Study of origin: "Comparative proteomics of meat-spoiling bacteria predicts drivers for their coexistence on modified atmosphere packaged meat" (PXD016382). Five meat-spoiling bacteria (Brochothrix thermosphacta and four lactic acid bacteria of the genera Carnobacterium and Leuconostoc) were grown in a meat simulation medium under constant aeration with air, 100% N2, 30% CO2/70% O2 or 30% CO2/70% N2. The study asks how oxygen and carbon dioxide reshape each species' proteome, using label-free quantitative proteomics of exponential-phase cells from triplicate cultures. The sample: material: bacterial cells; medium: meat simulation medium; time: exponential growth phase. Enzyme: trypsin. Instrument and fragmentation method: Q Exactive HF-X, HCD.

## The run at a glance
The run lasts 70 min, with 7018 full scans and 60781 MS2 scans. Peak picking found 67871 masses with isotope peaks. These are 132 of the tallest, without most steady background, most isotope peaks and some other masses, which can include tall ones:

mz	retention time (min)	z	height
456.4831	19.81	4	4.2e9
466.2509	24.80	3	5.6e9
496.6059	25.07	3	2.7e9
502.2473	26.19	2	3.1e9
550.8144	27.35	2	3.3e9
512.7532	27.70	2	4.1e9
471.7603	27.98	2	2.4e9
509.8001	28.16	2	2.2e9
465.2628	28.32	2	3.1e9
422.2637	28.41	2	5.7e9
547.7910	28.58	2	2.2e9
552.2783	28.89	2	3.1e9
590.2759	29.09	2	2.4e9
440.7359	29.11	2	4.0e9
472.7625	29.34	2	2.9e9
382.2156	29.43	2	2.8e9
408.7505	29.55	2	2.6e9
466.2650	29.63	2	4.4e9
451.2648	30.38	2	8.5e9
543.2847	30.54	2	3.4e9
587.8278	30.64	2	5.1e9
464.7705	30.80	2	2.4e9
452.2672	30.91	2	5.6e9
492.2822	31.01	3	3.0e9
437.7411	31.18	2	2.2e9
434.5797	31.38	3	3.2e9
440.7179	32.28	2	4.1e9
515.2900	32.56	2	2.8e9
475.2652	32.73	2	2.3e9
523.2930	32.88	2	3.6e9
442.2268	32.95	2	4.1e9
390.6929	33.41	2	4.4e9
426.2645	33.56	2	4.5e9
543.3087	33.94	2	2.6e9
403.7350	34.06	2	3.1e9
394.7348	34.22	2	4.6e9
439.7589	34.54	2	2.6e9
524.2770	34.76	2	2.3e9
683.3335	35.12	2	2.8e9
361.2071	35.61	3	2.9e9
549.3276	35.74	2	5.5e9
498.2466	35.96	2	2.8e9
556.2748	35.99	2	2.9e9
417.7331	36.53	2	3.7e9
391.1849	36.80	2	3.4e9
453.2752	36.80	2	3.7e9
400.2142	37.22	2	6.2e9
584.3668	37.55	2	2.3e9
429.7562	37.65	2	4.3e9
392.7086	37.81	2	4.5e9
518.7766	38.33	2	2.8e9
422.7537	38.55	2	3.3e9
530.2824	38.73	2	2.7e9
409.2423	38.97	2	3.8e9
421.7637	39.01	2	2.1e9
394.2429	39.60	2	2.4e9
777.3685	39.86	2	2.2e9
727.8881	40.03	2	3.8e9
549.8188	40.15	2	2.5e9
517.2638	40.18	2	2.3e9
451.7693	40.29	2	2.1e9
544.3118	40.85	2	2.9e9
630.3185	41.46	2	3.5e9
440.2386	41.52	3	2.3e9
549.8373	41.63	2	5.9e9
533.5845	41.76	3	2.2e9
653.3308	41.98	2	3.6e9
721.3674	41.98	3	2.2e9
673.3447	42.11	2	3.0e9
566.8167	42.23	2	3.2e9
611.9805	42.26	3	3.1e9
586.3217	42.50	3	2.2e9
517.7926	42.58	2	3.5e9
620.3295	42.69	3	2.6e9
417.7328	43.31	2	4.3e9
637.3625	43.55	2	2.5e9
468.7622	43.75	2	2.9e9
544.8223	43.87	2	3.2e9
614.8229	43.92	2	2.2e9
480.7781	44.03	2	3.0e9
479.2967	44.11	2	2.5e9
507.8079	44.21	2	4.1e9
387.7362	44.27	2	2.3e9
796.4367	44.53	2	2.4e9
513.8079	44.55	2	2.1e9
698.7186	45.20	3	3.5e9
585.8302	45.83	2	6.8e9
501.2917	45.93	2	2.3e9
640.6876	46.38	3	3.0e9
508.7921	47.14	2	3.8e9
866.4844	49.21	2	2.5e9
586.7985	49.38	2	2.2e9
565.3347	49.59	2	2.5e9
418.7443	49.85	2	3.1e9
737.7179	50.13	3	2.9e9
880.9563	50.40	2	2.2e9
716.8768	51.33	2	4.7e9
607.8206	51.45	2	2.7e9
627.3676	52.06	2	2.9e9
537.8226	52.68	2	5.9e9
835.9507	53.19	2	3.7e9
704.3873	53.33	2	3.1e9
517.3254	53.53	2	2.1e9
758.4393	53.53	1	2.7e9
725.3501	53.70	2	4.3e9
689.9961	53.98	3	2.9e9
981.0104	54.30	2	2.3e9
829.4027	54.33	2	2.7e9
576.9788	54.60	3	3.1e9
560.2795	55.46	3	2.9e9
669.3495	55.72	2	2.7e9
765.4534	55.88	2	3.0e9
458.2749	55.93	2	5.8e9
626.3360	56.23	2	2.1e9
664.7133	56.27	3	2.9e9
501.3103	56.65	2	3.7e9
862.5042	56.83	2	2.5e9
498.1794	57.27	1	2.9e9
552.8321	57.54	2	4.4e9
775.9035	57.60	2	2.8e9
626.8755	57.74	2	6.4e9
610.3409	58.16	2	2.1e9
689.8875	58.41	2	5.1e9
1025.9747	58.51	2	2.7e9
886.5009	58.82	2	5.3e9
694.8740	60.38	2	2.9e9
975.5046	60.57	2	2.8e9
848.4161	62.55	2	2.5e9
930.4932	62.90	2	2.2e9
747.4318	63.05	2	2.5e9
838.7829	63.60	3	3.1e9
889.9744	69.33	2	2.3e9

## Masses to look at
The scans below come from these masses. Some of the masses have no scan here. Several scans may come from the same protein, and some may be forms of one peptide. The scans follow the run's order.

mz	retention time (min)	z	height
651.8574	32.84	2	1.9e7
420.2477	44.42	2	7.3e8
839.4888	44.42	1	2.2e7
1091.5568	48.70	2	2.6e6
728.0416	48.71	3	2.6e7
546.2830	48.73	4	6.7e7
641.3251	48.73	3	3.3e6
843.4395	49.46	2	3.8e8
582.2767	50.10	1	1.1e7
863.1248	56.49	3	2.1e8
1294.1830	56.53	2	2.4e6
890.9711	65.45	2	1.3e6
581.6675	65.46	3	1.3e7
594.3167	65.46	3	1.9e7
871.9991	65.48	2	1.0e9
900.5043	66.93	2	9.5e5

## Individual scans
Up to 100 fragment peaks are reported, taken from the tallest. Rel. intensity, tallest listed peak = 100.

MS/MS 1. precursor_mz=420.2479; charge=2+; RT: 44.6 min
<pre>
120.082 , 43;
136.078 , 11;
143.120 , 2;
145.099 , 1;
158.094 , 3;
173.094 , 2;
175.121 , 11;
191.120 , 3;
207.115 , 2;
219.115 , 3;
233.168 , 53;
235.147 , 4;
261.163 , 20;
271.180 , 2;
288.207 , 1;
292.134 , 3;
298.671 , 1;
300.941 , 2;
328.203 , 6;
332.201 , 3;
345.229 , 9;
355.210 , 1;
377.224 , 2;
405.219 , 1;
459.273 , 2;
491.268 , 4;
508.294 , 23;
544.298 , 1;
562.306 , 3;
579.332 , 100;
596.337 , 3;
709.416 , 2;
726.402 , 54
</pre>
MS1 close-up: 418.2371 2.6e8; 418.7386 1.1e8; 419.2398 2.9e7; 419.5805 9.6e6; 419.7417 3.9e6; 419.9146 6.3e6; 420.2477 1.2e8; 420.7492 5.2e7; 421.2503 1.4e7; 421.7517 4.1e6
Matched peaks:
120.082  imm(F)
136.078  imm(Y)
158.094  y1-NH3
175.121  y1
191.120  internal-FA-CO
219.115  internal-FA
233.168  a2
261.163  b2
271.180  y2-NH3
288.207  y2
292.134  internal-AYG
328.203  y3-NH3
332.201  b3
345.229  y3
405.219  internal-AYGI
491.268  y4-NH3
508.294  y4
562.306  y5-NH3
579.332  y5
726.402  y6
Possible sequences:
1. IFAYGIR | confident

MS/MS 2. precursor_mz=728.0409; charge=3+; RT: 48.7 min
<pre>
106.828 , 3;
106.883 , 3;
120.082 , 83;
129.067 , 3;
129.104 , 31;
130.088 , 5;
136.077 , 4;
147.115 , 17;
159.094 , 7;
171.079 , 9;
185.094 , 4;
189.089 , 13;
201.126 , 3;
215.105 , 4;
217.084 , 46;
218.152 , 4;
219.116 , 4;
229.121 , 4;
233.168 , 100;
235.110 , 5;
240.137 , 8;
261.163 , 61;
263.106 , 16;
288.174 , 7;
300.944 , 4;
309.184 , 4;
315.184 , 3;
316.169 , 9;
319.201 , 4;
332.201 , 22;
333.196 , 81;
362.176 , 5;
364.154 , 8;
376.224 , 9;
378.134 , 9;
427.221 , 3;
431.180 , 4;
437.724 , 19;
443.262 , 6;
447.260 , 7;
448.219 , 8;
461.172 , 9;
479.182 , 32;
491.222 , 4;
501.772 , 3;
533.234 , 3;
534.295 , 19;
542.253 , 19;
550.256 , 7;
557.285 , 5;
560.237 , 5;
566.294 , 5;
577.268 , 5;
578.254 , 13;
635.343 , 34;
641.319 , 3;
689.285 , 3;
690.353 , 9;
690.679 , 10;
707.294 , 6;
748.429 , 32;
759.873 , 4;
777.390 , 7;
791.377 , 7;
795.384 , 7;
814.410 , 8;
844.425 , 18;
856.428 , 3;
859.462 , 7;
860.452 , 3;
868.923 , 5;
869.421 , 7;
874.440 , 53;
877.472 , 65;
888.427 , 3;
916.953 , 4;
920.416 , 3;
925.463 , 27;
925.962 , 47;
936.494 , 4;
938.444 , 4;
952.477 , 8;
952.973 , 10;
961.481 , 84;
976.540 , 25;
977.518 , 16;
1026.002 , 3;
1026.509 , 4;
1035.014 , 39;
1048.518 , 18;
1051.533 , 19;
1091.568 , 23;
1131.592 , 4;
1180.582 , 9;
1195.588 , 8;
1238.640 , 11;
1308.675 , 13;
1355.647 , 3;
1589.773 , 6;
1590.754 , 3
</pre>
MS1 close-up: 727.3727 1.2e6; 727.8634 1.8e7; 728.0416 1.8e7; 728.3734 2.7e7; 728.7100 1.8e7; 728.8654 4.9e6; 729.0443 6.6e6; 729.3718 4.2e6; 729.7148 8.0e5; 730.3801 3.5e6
Matched peaks:
120.082  imm(F)
129.104  y1-H2O
130.088  y1-NH3
136.077  imm(Y)
147.115  y1
159.094  imm(W)
185.094  internal-PS
201.126  internal-SL
219.116  internal-FA
233.168  a2
235.110  internal-AY
261.163  b2
315.184  y2-H2O
316.169  y2-NH3
332.201  b3
333.196  y2
427.221  internal-PSLE
437.724  y7 2+
501.772  y8 2+
542.253  internal-PSLED
557.285  y9-H2O 2+
560.237  y4-NH3
566.294  y9 2+
577.268  y4
641.319  y16 3+
690.353  y5
777.390  y6
844.425  y14 2+
856.428  y7-H2O
874.440  y7
916.953  b16-NH3 2+
925.463  b16 2+
925.962  y15 2+
952.477  y16-H2O 2+
952.973  y16-NH3 2+
961.481  y16 2+
1026.002  y17-H2O 2+
1026.509  y17-NH3 2+
1035.014  y17 2+
1051.533  b9
1180.582  b10
1308.675  b11
Possible sequences:
1. IFAYGIRDDEKPSLEDWK | confident
Likely interfering peptide: TDFDVELTSAGTAK, charge 2, m/z 727.86; its peaks: b2 217.084, y2 218.152, y3 319.201, b3 364.154, y4 376.224, y5 447.260, b4 479.182, y6 534.295, b5 578.254, y7 635.343, b6 707.294, y8 748.429, y9 877.472, y10 976.540, y11 1091.568, y12 1238.640

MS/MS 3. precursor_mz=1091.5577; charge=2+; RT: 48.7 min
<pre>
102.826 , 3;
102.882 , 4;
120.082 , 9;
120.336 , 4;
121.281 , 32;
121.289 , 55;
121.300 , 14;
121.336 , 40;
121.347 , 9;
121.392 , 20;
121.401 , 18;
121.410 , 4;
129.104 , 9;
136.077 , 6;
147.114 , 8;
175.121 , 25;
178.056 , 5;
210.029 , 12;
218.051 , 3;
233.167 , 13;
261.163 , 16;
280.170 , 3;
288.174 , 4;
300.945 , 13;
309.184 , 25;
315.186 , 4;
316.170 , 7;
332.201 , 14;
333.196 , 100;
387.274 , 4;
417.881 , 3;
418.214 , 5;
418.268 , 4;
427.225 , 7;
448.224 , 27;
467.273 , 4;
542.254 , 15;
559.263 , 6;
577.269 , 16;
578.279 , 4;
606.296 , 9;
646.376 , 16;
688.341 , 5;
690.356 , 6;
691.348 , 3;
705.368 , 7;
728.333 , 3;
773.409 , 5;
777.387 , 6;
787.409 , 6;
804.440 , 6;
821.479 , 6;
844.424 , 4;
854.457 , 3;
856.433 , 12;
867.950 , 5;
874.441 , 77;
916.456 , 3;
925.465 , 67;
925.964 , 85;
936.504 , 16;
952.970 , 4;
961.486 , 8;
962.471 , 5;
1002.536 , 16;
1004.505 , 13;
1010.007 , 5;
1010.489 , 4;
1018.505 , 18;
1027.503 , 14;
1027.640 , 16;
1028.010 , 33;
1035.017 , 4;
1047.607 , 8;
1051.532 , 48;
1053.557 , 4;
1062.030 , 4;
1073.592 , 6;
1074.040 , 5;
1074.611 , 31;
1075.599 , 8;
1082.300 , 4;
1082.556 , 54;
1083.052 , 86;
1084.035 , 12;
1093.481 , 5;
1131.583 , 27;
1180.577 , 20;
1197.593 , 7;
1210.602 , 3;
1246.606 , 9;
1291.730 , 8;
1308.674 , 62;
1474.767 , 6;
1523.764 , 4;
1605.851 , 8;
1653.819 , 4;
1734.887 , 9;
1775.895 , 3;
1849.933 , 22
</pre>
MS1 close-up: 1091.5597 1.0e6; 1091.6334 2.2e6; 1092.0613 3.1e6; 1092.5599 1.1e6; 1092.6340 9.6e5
Same neutral mass as scan 2, at another charge and at about the same time. The peaks in common include scan 2's y4, y5, y6, y7, y14 2+, y15 2+, y16 2+ and y17 2+.
Matched peaks:
120.082  imm(F)
129.104  y1-H2O
136.077  imm(Y)
147.114  y1
233.167  a2
261.163  b2
315.186  y2-H2O
316.170  y2-NH3
332.201  b3
333.196  y2
427.225  internal-PSLE
448.224  y3
542.254  internal-PSLED
559.263  y4-H2O
577.269  y4
690.356  y5
728.333  internal-PSLEDW
777.387  y6
821.479  b7
844.424  y14 2+
856.433  y7-H2O
867.950  b15 2+
874.441  y7
916.456  b16-H2O 2+
925.465  b16 2+
925.964  y15 2+
936.504  b8
952.970  y16-NH3 2+
961.486  y16 2+
1002.536  y8
1018.505  b17 2+
1035.017  y17 2+
1051.532  b9
1082.556  parent-H2O 2+
1083.052  parent-NH3 2+
1131.583  y9
1180.577  b10
1246.606  y10
1308.674  b11
1605.851  b14
1734.887  b15
1849.933  b16
Possible sequences:
1. IFAYGIRDDEKPSLEDWK | confident

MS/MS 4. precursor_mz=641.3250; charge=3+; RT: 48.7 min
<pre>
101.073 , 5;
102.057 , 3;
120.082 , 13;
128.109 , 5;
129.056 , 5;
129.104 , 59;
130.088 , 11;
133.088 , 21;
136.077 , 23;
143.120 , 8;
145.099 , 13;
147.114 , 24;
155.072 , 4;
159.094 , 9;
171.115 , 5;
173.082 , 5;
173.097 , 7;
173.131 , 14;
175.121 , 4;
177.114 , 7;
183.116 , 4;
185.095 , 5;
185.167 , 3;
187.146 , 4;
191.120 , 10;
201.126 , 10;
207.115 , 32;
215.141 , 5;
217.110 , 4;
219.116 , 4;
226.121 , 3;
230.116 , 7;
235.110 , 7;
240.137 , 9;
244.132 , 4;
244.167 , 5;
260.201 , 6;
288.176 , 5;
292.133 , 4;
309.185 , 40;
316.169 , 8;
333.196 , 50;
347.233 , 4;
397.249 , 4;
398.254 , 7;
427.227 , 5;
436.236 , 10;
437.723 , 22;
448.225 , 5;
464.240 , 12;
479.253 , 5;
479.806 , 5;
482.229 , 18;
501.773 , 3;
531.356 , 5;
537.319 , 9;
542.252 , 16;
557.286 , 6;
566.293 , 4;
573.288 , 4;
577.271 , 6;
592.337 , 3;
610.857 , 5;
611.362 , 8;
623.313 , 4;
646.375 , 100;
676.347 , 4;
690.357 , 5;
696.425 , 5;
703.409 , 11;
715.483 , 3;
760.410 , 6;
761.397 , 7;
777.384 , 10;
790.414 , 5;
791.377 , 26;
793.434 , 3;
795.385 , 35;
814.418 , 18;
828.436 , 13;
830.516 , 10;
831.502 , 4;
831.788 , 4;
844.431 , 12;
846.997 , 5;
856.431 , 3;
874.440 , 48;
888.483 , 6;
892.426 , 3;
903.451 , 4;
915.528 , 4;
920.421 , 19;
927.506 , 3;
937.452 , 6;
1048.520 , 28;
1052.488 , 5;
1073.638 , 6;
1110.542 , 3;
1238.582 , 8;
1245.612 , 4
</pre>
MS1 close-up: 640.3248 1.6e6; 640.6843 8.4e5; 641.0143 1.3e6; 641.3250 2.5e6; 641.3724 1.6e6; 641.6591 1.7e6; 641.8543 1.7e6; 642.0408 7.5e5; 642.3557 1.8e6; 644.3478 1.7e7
Compared with scan 3, this peptide measures about 260.15 Da lighter. The two peak together, so the shorter may have broken off the longer in the ion source. The peaks in common include that scan's y1, y2, y3, y4, y5, y6, y7 and y14 2+. Shifted by that mass, divided by the ion's charge: scan 3's b8 to 676.347 (b6 here), b9 to 791.377 (b7 here), b10 to 920.421 (b8 here), b11 to 1048.520 (b9 here), b16 2+ to 795.385 (b14 2+ here).
Matched peaks:
102.057  imm(E)
129.104  y1-H2O
130.088  y1-NH3
136.077  imm(Y)
147.114  y1
159.094  imm(W)
207.115  a2
235.110  b2
292.133  b3
316.169  y2-NH3
333.196  y2
437.723  y7 2+
448.225  y3
501.773  y8 2+
542.252  internal-PSLED
557.286  y9-H2O 2+
566.293  y9 2+
573.288  b10 2+
577.271  y4
676.347  b6
690.357  y5
777.384  y6
791.377  b7
795.385  b14 2+
844.431  y14 2+
856.431  y7-H2O
874.440  y7
892.426  a8
920.421  b8
1048.520  b9
Possible sequences:
1. AYGIRDDEKPSLEDWK | confident

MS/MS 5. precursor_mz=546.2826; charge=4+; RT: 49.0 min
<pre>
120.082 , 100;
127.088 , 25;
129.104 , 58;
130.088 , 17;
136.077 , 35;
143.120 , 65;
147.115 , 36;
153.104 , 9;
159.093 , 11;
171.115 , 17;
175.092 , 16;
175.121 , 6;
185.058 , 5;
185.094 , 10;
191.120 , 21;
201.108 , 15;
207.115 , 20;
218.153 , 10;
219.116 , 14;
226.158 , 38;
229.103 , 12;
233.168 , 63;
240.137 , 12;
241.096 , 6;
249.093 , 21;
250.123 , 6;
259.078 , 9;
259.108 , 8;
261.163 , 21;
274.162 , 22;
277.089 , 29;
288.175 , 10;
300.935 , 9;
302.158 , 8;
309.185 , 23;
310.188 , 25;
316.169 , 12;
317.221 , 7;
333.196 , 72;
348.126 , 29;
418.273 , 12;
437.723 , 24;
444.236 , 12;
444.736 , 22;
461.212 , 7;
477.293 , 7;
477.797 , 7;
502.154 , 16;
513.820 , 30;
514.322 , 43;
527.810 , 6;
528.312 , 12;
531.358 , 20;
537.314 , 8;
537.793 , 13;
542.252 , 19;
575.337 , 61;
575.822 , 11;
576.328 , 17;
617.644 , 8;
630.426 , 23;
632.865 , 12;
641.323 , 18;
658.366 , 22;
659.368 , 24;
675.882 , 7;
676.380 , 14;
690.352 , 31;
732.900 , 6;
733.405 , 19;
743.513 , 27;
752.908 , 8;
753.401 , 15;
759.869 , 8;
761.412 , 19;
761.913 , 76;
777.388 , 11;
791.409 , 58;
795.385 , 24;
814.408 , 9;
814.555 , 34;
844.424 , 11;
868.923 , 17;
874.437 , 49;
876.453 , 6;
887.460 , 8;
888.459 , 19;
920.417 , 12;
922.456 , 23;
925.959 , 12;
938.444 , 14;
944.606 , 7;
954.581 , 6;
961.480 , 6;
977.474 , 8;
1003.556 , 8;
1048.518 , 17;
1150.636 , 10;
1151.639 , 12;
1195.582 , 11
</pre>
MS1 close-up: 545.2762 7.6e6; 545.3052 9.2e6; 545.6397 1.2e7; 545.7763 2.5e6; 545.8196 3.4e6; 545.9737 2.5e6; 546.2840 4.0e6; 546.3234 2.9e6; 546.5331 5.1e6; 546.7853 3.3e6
Same neutral mass as scan 2, at another charge and at about the same time. The peaks in common include that scan's y5, y6, y7, y7 2+, y14 2+, y15 2+, y16 2+ and y16 3+.
Matched peaks:
120.082  imm(F)
129.104  y1-H2O
130.088  y1-NH3
136.077  imm(Y)
147.115  y1
159.093  imm(W)
233.168  a2
261.163  b2
316.169  y2-NH3
333.196  y2
437.723  y7 2+
542.252  internal-PSLED
617.644  y15 3+
641.323  y16 3+
690.352  y5
777.388  y6
844.424  y14 2+
874.437  y7
925.959  y15 2+
961.480  y16 2+
Possible sequences:
1. IFAYGIRDDEKPSLEDWK | probable
Likely interfering peptide: M[+15.9949]EALVLTGIK, charge 2, m/z 545.82; its peaks: b2 277.089, y3 317.221, b3 348.126, y4 418.273, b4 461.212, y5 531.358, y6 630.426, y7 743.513

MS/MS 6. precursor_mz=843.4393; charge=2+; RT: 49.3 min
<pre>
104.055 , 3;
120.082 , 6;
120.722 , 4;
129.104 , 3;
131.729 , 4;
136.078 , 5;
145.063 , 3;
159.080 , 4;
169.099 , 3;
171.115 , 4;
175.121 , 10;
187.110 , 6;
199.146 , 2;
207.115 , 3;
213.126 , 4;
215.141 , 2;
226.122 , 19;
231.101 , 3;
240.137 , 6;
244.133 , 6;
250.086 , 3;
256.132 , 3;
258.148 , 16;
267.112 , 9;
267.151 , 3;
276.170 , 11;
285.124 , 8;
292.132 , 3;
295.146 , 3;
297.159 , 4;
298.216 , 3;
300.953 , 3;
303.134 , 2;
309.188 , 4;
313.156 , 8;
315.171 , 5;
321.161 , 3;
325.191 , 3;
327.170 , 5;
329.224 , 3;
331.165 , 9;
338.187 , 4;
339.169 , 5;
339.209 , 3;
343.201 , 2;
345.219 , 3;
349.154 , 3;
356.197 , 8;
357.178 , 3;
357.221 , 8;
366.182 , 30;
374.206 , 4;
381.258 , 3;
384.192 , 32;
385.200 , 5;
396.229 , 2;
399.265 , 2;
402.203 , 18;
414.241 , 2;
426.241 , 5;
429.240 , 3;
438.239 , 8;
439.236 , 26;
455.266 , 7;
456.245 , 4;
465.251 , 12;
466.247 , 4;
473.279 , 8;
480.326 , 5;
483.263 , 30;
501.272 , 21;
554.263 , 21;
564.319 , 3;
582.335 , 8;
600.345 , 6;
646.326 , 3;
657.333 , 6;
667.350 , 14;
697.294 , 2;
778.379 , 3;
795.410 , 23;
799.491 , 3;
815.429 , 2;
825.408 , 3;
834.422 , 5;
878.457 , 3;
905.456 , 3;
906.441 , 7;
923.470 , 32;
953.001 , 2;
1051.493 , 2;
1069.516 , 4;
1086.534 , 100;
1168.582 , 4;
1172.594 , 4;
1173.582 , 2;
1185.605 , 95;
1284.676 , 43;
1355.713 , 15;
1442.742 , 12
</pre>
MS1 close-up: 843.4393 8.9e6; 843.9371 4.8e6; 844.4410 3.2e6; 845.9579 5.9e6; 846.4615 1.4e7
Matched peaks:
136.078  imm(Y)
145.063  b2
159.080  internal-SA
169.099  internal-SV-H2O
171.115  internal-AV
175.121  y1
187.110  internal-SV
199.146  internal-VV
226.122  b3-H2O
240.137  internal-VSA-H2O
244.133  b3
258.148  internal-VSA
276.170  y2
292.132  internal-YQ
313.156  b4-H2O
331.165  b4
357.221  internal-VSAV
374.206  a5
384.192  b5-H2O
402.203  b5
439.236  y3
473.279  a6
483.263  b6-H2O
501.272  b6
554.263  y4
582.335  b7-H2O
600.345  b7
667.350  y5
778.379  y6-NH3
795.410  y6
905.456  y7-H2O
906.441  y7-NH3
923.470  y7
1069.516  y8-NH3
1086.534  y8
1168.582  y9-NH3
1185.605  y9
1284.676  y10
1355.713  y11
1442.742  y12
Possible sequences:
1. GSVSAVVYQQLDYTR | confident

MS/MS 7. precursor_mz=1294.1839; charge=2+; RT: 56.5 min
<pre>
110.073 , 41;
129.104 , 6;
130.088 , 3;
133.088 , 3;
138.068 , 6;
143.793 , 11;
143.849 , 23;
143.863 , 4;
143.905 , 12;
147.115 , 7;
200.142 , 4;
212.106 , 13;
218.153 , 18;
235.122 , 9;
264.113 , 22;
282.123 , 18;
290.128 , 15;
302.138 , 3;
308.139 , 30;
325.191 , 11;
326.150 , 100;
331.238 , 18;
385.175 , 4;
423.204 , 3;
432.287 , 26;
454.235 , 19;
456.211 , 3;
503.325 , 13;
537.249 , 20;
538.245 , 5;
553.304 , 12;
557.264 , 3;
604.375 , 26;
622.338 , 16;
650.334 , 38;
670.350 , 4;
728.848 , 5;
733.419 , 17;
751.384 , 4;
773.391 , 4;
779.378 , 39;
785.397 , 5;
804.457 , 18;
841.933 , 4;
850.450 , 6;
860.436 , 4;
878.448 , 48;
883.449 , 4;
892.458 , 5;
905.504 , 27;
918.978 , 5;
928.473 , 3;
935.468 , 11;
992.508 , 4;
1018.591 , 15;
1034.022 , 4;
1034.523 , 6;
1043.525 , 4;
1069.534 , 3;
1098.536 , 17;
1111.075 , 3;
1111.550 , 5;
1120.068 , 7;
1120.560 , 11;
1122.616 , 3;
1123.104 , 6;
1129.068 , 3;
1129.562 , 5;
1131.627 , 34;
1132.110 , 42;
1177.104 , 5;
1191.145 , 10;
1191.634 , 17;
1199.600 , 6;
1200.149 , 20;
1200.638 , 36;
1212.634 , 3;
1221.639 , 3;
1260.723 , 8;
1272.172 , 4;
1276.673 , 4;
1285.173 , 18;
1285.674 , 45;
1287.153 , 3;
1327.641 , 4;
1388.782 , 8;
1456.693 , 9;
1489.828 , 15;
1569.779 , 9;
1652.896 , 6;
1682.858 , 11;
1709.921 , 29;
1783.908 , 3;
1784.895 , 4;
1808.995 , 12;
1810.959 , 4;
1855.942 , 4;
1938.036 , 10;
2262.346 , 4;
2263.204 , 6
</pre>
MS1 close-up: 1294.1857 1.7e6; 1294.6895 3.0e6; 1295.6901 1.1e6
Matched peaks:
110.073  imm(H)
129.104  y1-H2O
130.088  y1-NH3
147.115  y1
200.142  y2-H2O
212.106  internal-PN
218.153  y2
235.122  internal-HP
302.138  internal-TAE
308.139  b3-H2O
325.191  internal-PNI
326.150  b3
331.238  y3
423.204  b4
432.287  y4
454.235  internal-PNIE
503.325  y5
537.249  b5
553.304  internal-PNIEV
604.375  y6
622.338  a6
650.334  b6
728.848  b13 2+
733.419  y7
751.384  a7
779.378  b7
785.397  b14 2+
804.457  y8
841.933  b15 2+
850.450  a8
860.436  b8-H2O
878.448  b8
883.449  b16-H2O 2+
892.458  b16 2+
905.504  y9
918.978  b17-H2O 2+
935.468  b9
992.508  b18 2+
1018.591  y10
1034.022  b19-H2O 2+
1034.523  b19-H2O 2+ iso1
1069.534  b20-H2O 2+
1098.536  b10
1120.068  b21-H2O 2+
1120.560  b21-NH3 2+
1122.616  y21-H2O 2+
1123.104  y21-NH3 2+
1129.068  b21 2+
1129.562  b21 2+ iso1
1177.104  b22-NH3 2+
1191.145  y22-H2O 2+
1191.634  y22-NH3 2+
1200.149  y22 2+
1260.723  y12
1285.173  parent-H2O 2+
1285.674  parent-NH3 2+
1327.641  b12
1388.782  y13
1456.693  b13
1489.828  y14
1569.779  b14
1652.896  y15
1682.858  b15
1709.921  y16
1783.908  b16
1808.995  y17
1938.036  y18
Possible sequences:
1. STHPNIEVGYTQELLTAETATLAK | confident

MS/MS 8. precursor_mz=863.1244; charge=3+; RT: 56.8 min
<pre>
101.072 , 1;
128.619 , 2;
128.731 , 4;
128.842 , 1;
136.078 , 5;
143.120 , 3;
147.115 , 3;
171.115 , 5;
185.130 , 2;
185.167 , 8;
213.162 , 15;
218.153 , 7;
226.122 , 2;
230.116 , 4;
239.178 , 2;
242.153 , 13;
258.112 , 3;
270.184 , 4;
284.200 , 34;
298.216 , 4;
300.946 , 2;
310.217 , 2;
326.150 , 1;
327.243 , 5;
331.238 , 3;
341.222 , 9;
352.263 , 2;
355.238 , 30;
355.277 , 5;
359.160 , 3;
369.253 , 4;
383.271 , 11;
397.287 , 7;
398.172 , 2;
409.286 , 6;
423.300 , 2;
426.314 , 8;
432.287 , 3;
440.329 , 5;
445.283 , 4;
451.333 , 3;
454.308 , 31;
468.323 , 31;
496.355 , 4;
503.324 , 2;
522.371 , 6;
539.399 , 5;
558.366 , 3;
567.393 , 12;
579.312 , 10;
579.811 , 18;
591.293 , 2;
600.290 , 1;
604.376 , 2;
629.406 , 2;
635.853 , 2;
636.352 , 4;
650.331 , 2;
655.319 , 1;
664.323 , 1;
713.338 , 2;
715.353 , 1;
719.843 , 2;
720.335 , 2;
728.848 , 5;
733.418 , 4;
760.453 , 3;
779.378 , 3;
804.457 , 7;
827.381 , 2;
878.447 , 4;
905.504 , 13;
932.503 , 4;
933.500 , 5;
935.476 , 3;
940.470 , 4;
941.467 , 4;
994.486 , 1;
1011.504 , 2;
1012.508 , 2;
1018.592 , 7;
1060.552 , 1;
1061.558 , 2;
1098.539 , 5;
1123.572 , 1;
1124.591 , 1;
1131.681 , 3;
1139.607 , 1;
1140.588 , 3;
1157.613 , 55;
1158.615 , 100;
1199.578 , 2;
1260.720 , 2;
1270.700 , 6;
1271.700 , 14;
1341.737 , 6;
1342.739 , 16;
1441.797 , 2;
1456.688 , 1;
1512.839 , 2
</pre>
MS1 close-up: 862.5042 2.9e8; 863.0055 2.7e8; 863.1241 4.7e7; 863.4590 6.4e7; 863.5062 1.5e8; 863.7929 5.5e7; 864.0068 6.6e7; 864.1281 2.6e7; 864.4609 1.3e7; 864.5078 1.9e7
The same neutral mass as scan 7, at another charge and at about the same time. The peaks in common include that scan's y4, y5, y6, y7, y8, y9, y10 and y12.
Matched peaks:
101.072  imm(Q)
136.078  imm(Y)
147.115  y1
218.153  y2
326.150  b3
331.238  y3
432.287  y4
503.324  y5
591.293  b11-H2O 2+
600.290  b11 2+
604.376  y6
650.331  b6
655.319  b12-H2O 2+
664.323  b12 2+
719.843  b13-H2O 2+
720.335  b13-NH3 2+
728.848  b13 2+
733.418  y7
779.378  b7
804.457  y8
878.447  b8
905.504  y9
935.476  b9
1018.592  y10
1098.539  b10
1131.681  y11
1199.578  b11
1260.720  y12
1456.688  b13
Possible sequences:
1. STHPNIEVGYTQELLTAETATLAK | probable
Likely interfering peptide: LVAVALPQGDMALNIAK, charge 2, m/z 862.51; its peaks: b2 213.162, b3 284.200, b4 383.271, y4 445.283, b5 454.308, y5 558.366, b6 567.393, y6 629.406, y7 760.453, y9 932.503, y10 1060.552, y11 1157.613, y12 1270.700, y13 1341.737

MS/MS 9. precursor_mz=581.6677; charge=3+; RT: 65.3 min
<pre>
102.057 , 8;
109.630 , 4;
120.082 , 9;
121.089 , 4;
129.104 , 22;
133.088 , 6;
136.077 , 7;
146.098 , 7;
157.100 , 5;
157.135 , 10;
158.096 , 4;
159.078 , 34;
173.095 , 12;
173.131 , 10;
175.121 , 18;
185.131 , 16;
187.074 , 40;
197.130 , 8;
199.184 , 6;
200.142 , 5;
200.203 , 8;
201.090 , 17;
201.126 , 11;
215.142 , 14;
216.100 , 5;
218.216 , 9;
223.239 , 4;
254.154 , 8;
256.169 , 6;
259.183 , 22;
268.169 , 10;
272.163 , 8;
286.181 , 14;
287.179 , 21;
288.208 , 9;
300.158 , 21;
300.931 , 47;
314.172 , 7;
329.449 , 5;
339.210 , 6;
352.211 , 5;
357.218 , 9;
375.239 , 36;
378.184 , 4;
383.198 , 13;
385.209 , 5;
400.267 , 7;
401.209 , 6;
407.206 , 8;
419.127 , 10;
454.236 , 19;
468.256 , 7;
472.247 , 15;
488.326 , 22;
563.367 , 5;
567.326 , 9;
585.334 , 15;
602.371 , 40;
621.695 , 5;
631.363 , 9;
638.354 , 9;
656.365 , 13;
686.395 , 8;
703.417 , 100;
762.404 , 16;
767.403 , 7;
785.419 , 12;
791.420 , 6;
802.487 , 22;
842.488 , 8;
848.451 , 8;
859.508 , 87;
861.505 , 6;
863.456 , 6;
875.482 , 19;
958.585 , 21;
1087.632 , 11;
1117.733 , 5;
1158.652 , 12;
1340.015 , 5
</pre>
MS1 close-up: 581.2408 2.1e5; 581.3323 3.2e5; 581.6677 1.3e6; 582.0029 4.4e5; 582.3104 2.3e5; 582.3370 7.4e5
Matched peaks:
102.057  imm(E)
129.104  internal-VG-CO
157.100  internal-VG
157.135  internal-AL-CO
158.096  y1-NH3
159.078  a2
173.095  internal-TA
173.131  internal-VT-CO
175.121  y1
185.131  internal-AL
187.074  b2
197.130  internal-LT-H2O
201.090  internal-AE
201.126  internal-VT
215.142  internal-LT
216.100  internal-TN
256.169  internal-ALA
268.169  internal-ALT-H2O
272.163  a3
286.181  internal-ALT
288.208  y2
300.158  b3
352.211  y6 2+
357.218  internal-ALTA
375.239  y3
383.198  b4-H2O
401.209  b4
454.236  b5-H2O
472.247  b5
488.326  y4
567.326  b6-H2O
585.334  b6
602.371  y5
638.354  b7-H2O
656.365  b7
686.395  y6-NH3
703.417  y6
767.403  b8-H2O
785.419  b8
802.487  y7
842.488  y8-NH3
859.508  y8
958.585  y9
1087.632  y10
1158.652  y11
Possible sequences:
1. DALTALAEVGVTNLSLR | confident

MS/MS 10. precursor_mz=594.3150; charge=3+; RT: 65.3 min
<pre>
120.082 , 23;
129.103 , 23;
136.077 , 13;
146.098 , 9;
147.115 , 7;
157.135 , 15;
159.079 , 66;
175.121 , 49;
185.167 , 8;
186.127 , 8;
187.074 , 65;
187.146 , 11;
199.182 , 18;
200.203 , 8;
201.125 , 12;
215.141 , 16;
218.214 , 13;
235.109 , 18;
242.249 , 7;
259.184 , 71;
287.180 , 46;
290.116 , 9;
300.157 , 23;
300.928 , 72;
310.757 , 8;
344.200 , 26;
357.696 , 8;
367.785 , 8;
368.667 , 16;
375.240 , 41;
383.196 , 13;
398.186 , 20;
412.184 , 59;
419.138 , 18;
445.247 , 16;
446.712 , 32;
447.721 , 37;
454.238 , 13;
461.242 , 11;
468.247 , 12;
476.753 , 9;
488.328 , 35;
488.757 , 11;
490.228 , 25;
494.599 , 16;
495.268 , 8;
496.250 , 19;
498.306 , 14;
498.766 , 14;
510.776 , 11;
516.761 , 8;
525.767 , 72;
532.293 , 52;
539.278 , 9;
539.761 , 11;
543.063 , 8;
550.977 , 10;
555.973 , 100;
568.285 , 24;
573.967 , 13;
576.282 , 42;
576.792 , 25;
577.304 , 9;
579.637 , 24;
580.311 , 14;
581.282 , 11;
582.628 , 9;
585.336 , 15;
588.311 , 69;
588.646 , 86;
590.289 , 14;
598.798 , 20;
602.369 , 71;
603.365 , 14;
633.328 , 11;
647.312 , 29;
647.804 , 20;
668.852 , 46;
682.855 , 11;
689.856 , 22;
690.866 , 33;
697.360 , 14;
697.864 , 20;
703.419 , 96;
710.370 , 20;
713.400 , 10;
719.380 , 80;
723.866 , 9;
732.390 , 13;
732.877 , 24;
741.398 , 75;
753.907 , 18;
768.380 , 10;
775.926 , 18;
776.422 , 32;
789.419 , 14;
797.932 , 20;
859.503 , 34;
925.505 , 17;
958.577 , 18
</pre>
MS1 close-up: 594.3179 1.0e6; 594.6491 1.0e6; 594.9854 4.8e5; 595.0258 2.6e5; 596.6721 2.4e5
Compared with scan 9, the neutral mass is about 37.94 Da heavier. The peaks in common include scan 9's b3, y1, y3, y4, y5, y6, y8 and y9.
Matched peaks:
159.079  a2
175.121  y1
187.074  b2
300.157  b3
375.240  y3
383.196  b4-H2O
454.238  b5-H2O
488.328  y4
494.599  y14 3+
532.293  y15 3+
555.973  y16 3+
585.336  y5-NH3
588.311  parent-H2O 3+
588.646  parent-NH3 3+
590.289  y11-NH3 2+
598.798  y11 2+
602.369  y5
690.866  y13 2+
703.419  y6
732.390  y14-H2O 2+
732.877  y14-NH3 2+
741.398  y14 2+
789.419  y15-NH3 2+
797.932  y15 2+
859.503  y8
958.577  y9
Possible sequences:
1. DALTALAEVGVTNLSLR and a calcium ion in place of two protons (+37.947 Da), position not fixed by the fragments | probable

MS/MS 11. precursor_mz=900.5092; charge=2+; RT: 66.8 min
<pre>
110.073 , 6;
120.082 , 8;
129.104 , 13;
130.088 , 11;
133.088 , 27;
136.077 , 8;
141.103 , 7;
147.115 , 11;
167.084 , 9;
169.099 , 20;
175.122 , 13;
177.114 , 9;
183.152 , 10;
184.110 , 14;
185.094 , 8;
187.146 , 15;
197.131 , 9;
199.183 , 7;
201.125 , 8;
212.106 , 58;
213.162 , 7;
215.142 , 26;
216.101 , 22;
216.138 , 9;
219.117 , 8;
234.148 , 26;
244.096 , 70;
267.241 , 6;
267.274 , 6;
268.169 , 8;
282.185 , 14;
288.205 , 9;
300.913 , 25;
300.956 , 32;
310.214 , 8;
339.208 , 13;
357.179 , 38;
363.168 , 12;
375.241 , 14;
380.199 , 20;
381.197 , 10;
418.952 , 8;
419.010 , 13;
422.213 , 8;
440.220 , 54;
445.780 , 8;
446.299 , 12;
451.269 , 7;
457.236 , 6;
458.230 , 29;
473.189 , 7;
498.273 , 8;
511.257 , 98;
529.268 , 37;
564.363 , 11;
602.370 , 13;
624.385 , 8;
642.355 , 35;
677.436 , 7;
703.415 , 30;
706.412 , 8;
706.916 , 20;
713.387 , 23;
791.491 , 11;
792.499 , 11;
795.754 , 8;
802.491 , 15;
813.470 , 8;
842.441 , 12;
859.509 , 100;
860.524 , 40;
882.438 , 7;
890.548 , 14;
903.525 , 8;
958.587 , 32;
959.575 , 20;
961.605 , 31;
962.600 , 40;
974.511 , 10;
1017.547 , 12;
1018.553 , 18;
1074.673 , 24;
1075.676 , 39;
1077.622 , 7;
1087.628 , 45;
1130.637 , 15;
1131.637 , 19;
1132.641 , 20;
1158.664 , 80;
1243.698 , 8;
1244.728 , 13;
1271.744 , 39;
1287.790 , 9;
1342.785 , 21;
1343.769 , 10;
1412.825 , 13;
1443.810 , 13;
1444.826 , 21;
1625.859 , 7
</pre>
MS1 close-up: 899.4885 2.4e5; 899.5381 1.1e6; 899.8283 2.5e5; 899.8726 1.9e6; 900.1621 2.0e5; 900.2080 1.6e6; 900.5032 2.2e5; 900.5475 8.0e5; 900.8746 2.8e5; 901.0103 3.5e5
Compared with scan 9, this peptide measures about 57.02 Da heavier. Shared peaks include scan 9's y3, y5, y6, y7, y8, y9, y10 and y11. Shifted by that mass: scan 9's b2 to 244.096, b3 to 357.179, b4 to 458.230, b5 to 529.268, b6 to 642.355.
Matched peaks:
175.122  y1
187.146  internal-LT-CO
197.131  internal-LT-H2O
201.125  internal-VT
215.142  internal-LT
216.101  a2
244.096  b2
288.205  y2
357.179  b3
375.241  y3
440.220  b4-H2O
458.230  b4
511.257  b5-H2O
529.268  b5
602.370  y5
642.355  b6
703.415  y6
713.387  b7
802.491  y7
842.441  b8
859.509  y8
958.587  y9
1087.628  y10
1158.664  y11
1271.744  y12
1342.785  y13
1443.810  y14
1444.826  y14 iso1
Possible sequences:
1. [+57.0215]-DALTALAEVGVTNLSLR | likely

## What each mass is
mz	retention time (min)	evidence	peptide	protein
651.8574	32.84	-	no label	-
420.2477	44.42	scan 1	IFAYGIR	D-2-hydroxyacid dehydrogenase (A0AB35FX83)
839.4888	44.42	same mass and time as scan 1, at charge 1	IFAYGIR	D-2-hydroxyacid dehydrogenase (A0AB35FX83)
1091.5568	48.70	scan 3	IFAYGIRDDEKPSLEDWK	D-2-hydroxyacid dehydrogenase (A0AB35FX83)
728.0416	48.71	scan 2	IFAYGIRDDEKPSLEDWK	D-2-hydroxyacid dehydrogenase (A0AB35FX83)
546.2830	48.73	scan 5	IFAYGIRDDEKPSLEDWK	D-2-hydroxyacid dehydrogenase (A0AB35FX83)
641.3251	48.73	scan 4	AYGIRDDEKPSLEDWK	D-2-hydroxyacid dehydrogenase (A0AB35FX83)
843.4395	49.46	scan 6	GSVSAVVYQQLDYTR	D-2-hydroxyacid dehydrogenase (A0AB35FX83)
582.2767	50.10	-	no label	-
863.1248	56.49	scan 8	STHPNIEVGYTQELLTAETATLAK	D-2-hydroxyacid dehydrogenase (A0AB35FX83)
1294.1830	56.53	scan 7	STHPNIEVGYTQELLTAETATLAK	D-2-hydroxyacid dehydrogenase (A0AB35FX83)
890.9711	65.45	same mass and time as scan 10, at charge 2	DALTALAEVGVTNLSLR with a calcium ion in place of two protons (+37.947 Da); the site is not settled	D-2-hydroxyacid dehydrogenase (A0AB35FX83)
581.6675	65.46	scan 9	DALTALAEVGVTNLSLR	D-2-hydroxyacid dehydrogenase (A0AB35FX83)
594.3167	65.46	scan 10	DALTALAEVGVTNLSLR with a calcium ion in place of two protons (+37.947 Da); the site is not settled	D-2-hydroxyacid dehydrogenase (A0AB35FX83)
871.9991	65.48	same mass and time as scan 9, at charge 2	DALTALAEVGVTNLSLR	D-2-hydroxyacid dehydrogenase (A0AB35FX83)
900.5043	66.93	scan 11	[+57.0215]-DALTALAEVGVTNLSLR (uncertain)	D-2-hydroxyacid dehydrogenase (A0AB35FX83), if the peptide is right

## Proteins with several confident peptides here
- Scans 1, 2, 3, 4, 5, 6, 7, 8, 9 and 10: 6 peptides of D-2-hydroxyacid dehydrogenase (KII88_01700, A0AB35FX83). These scans cover residues 3-76 of its 331 residues. Scan 11 may belong here too.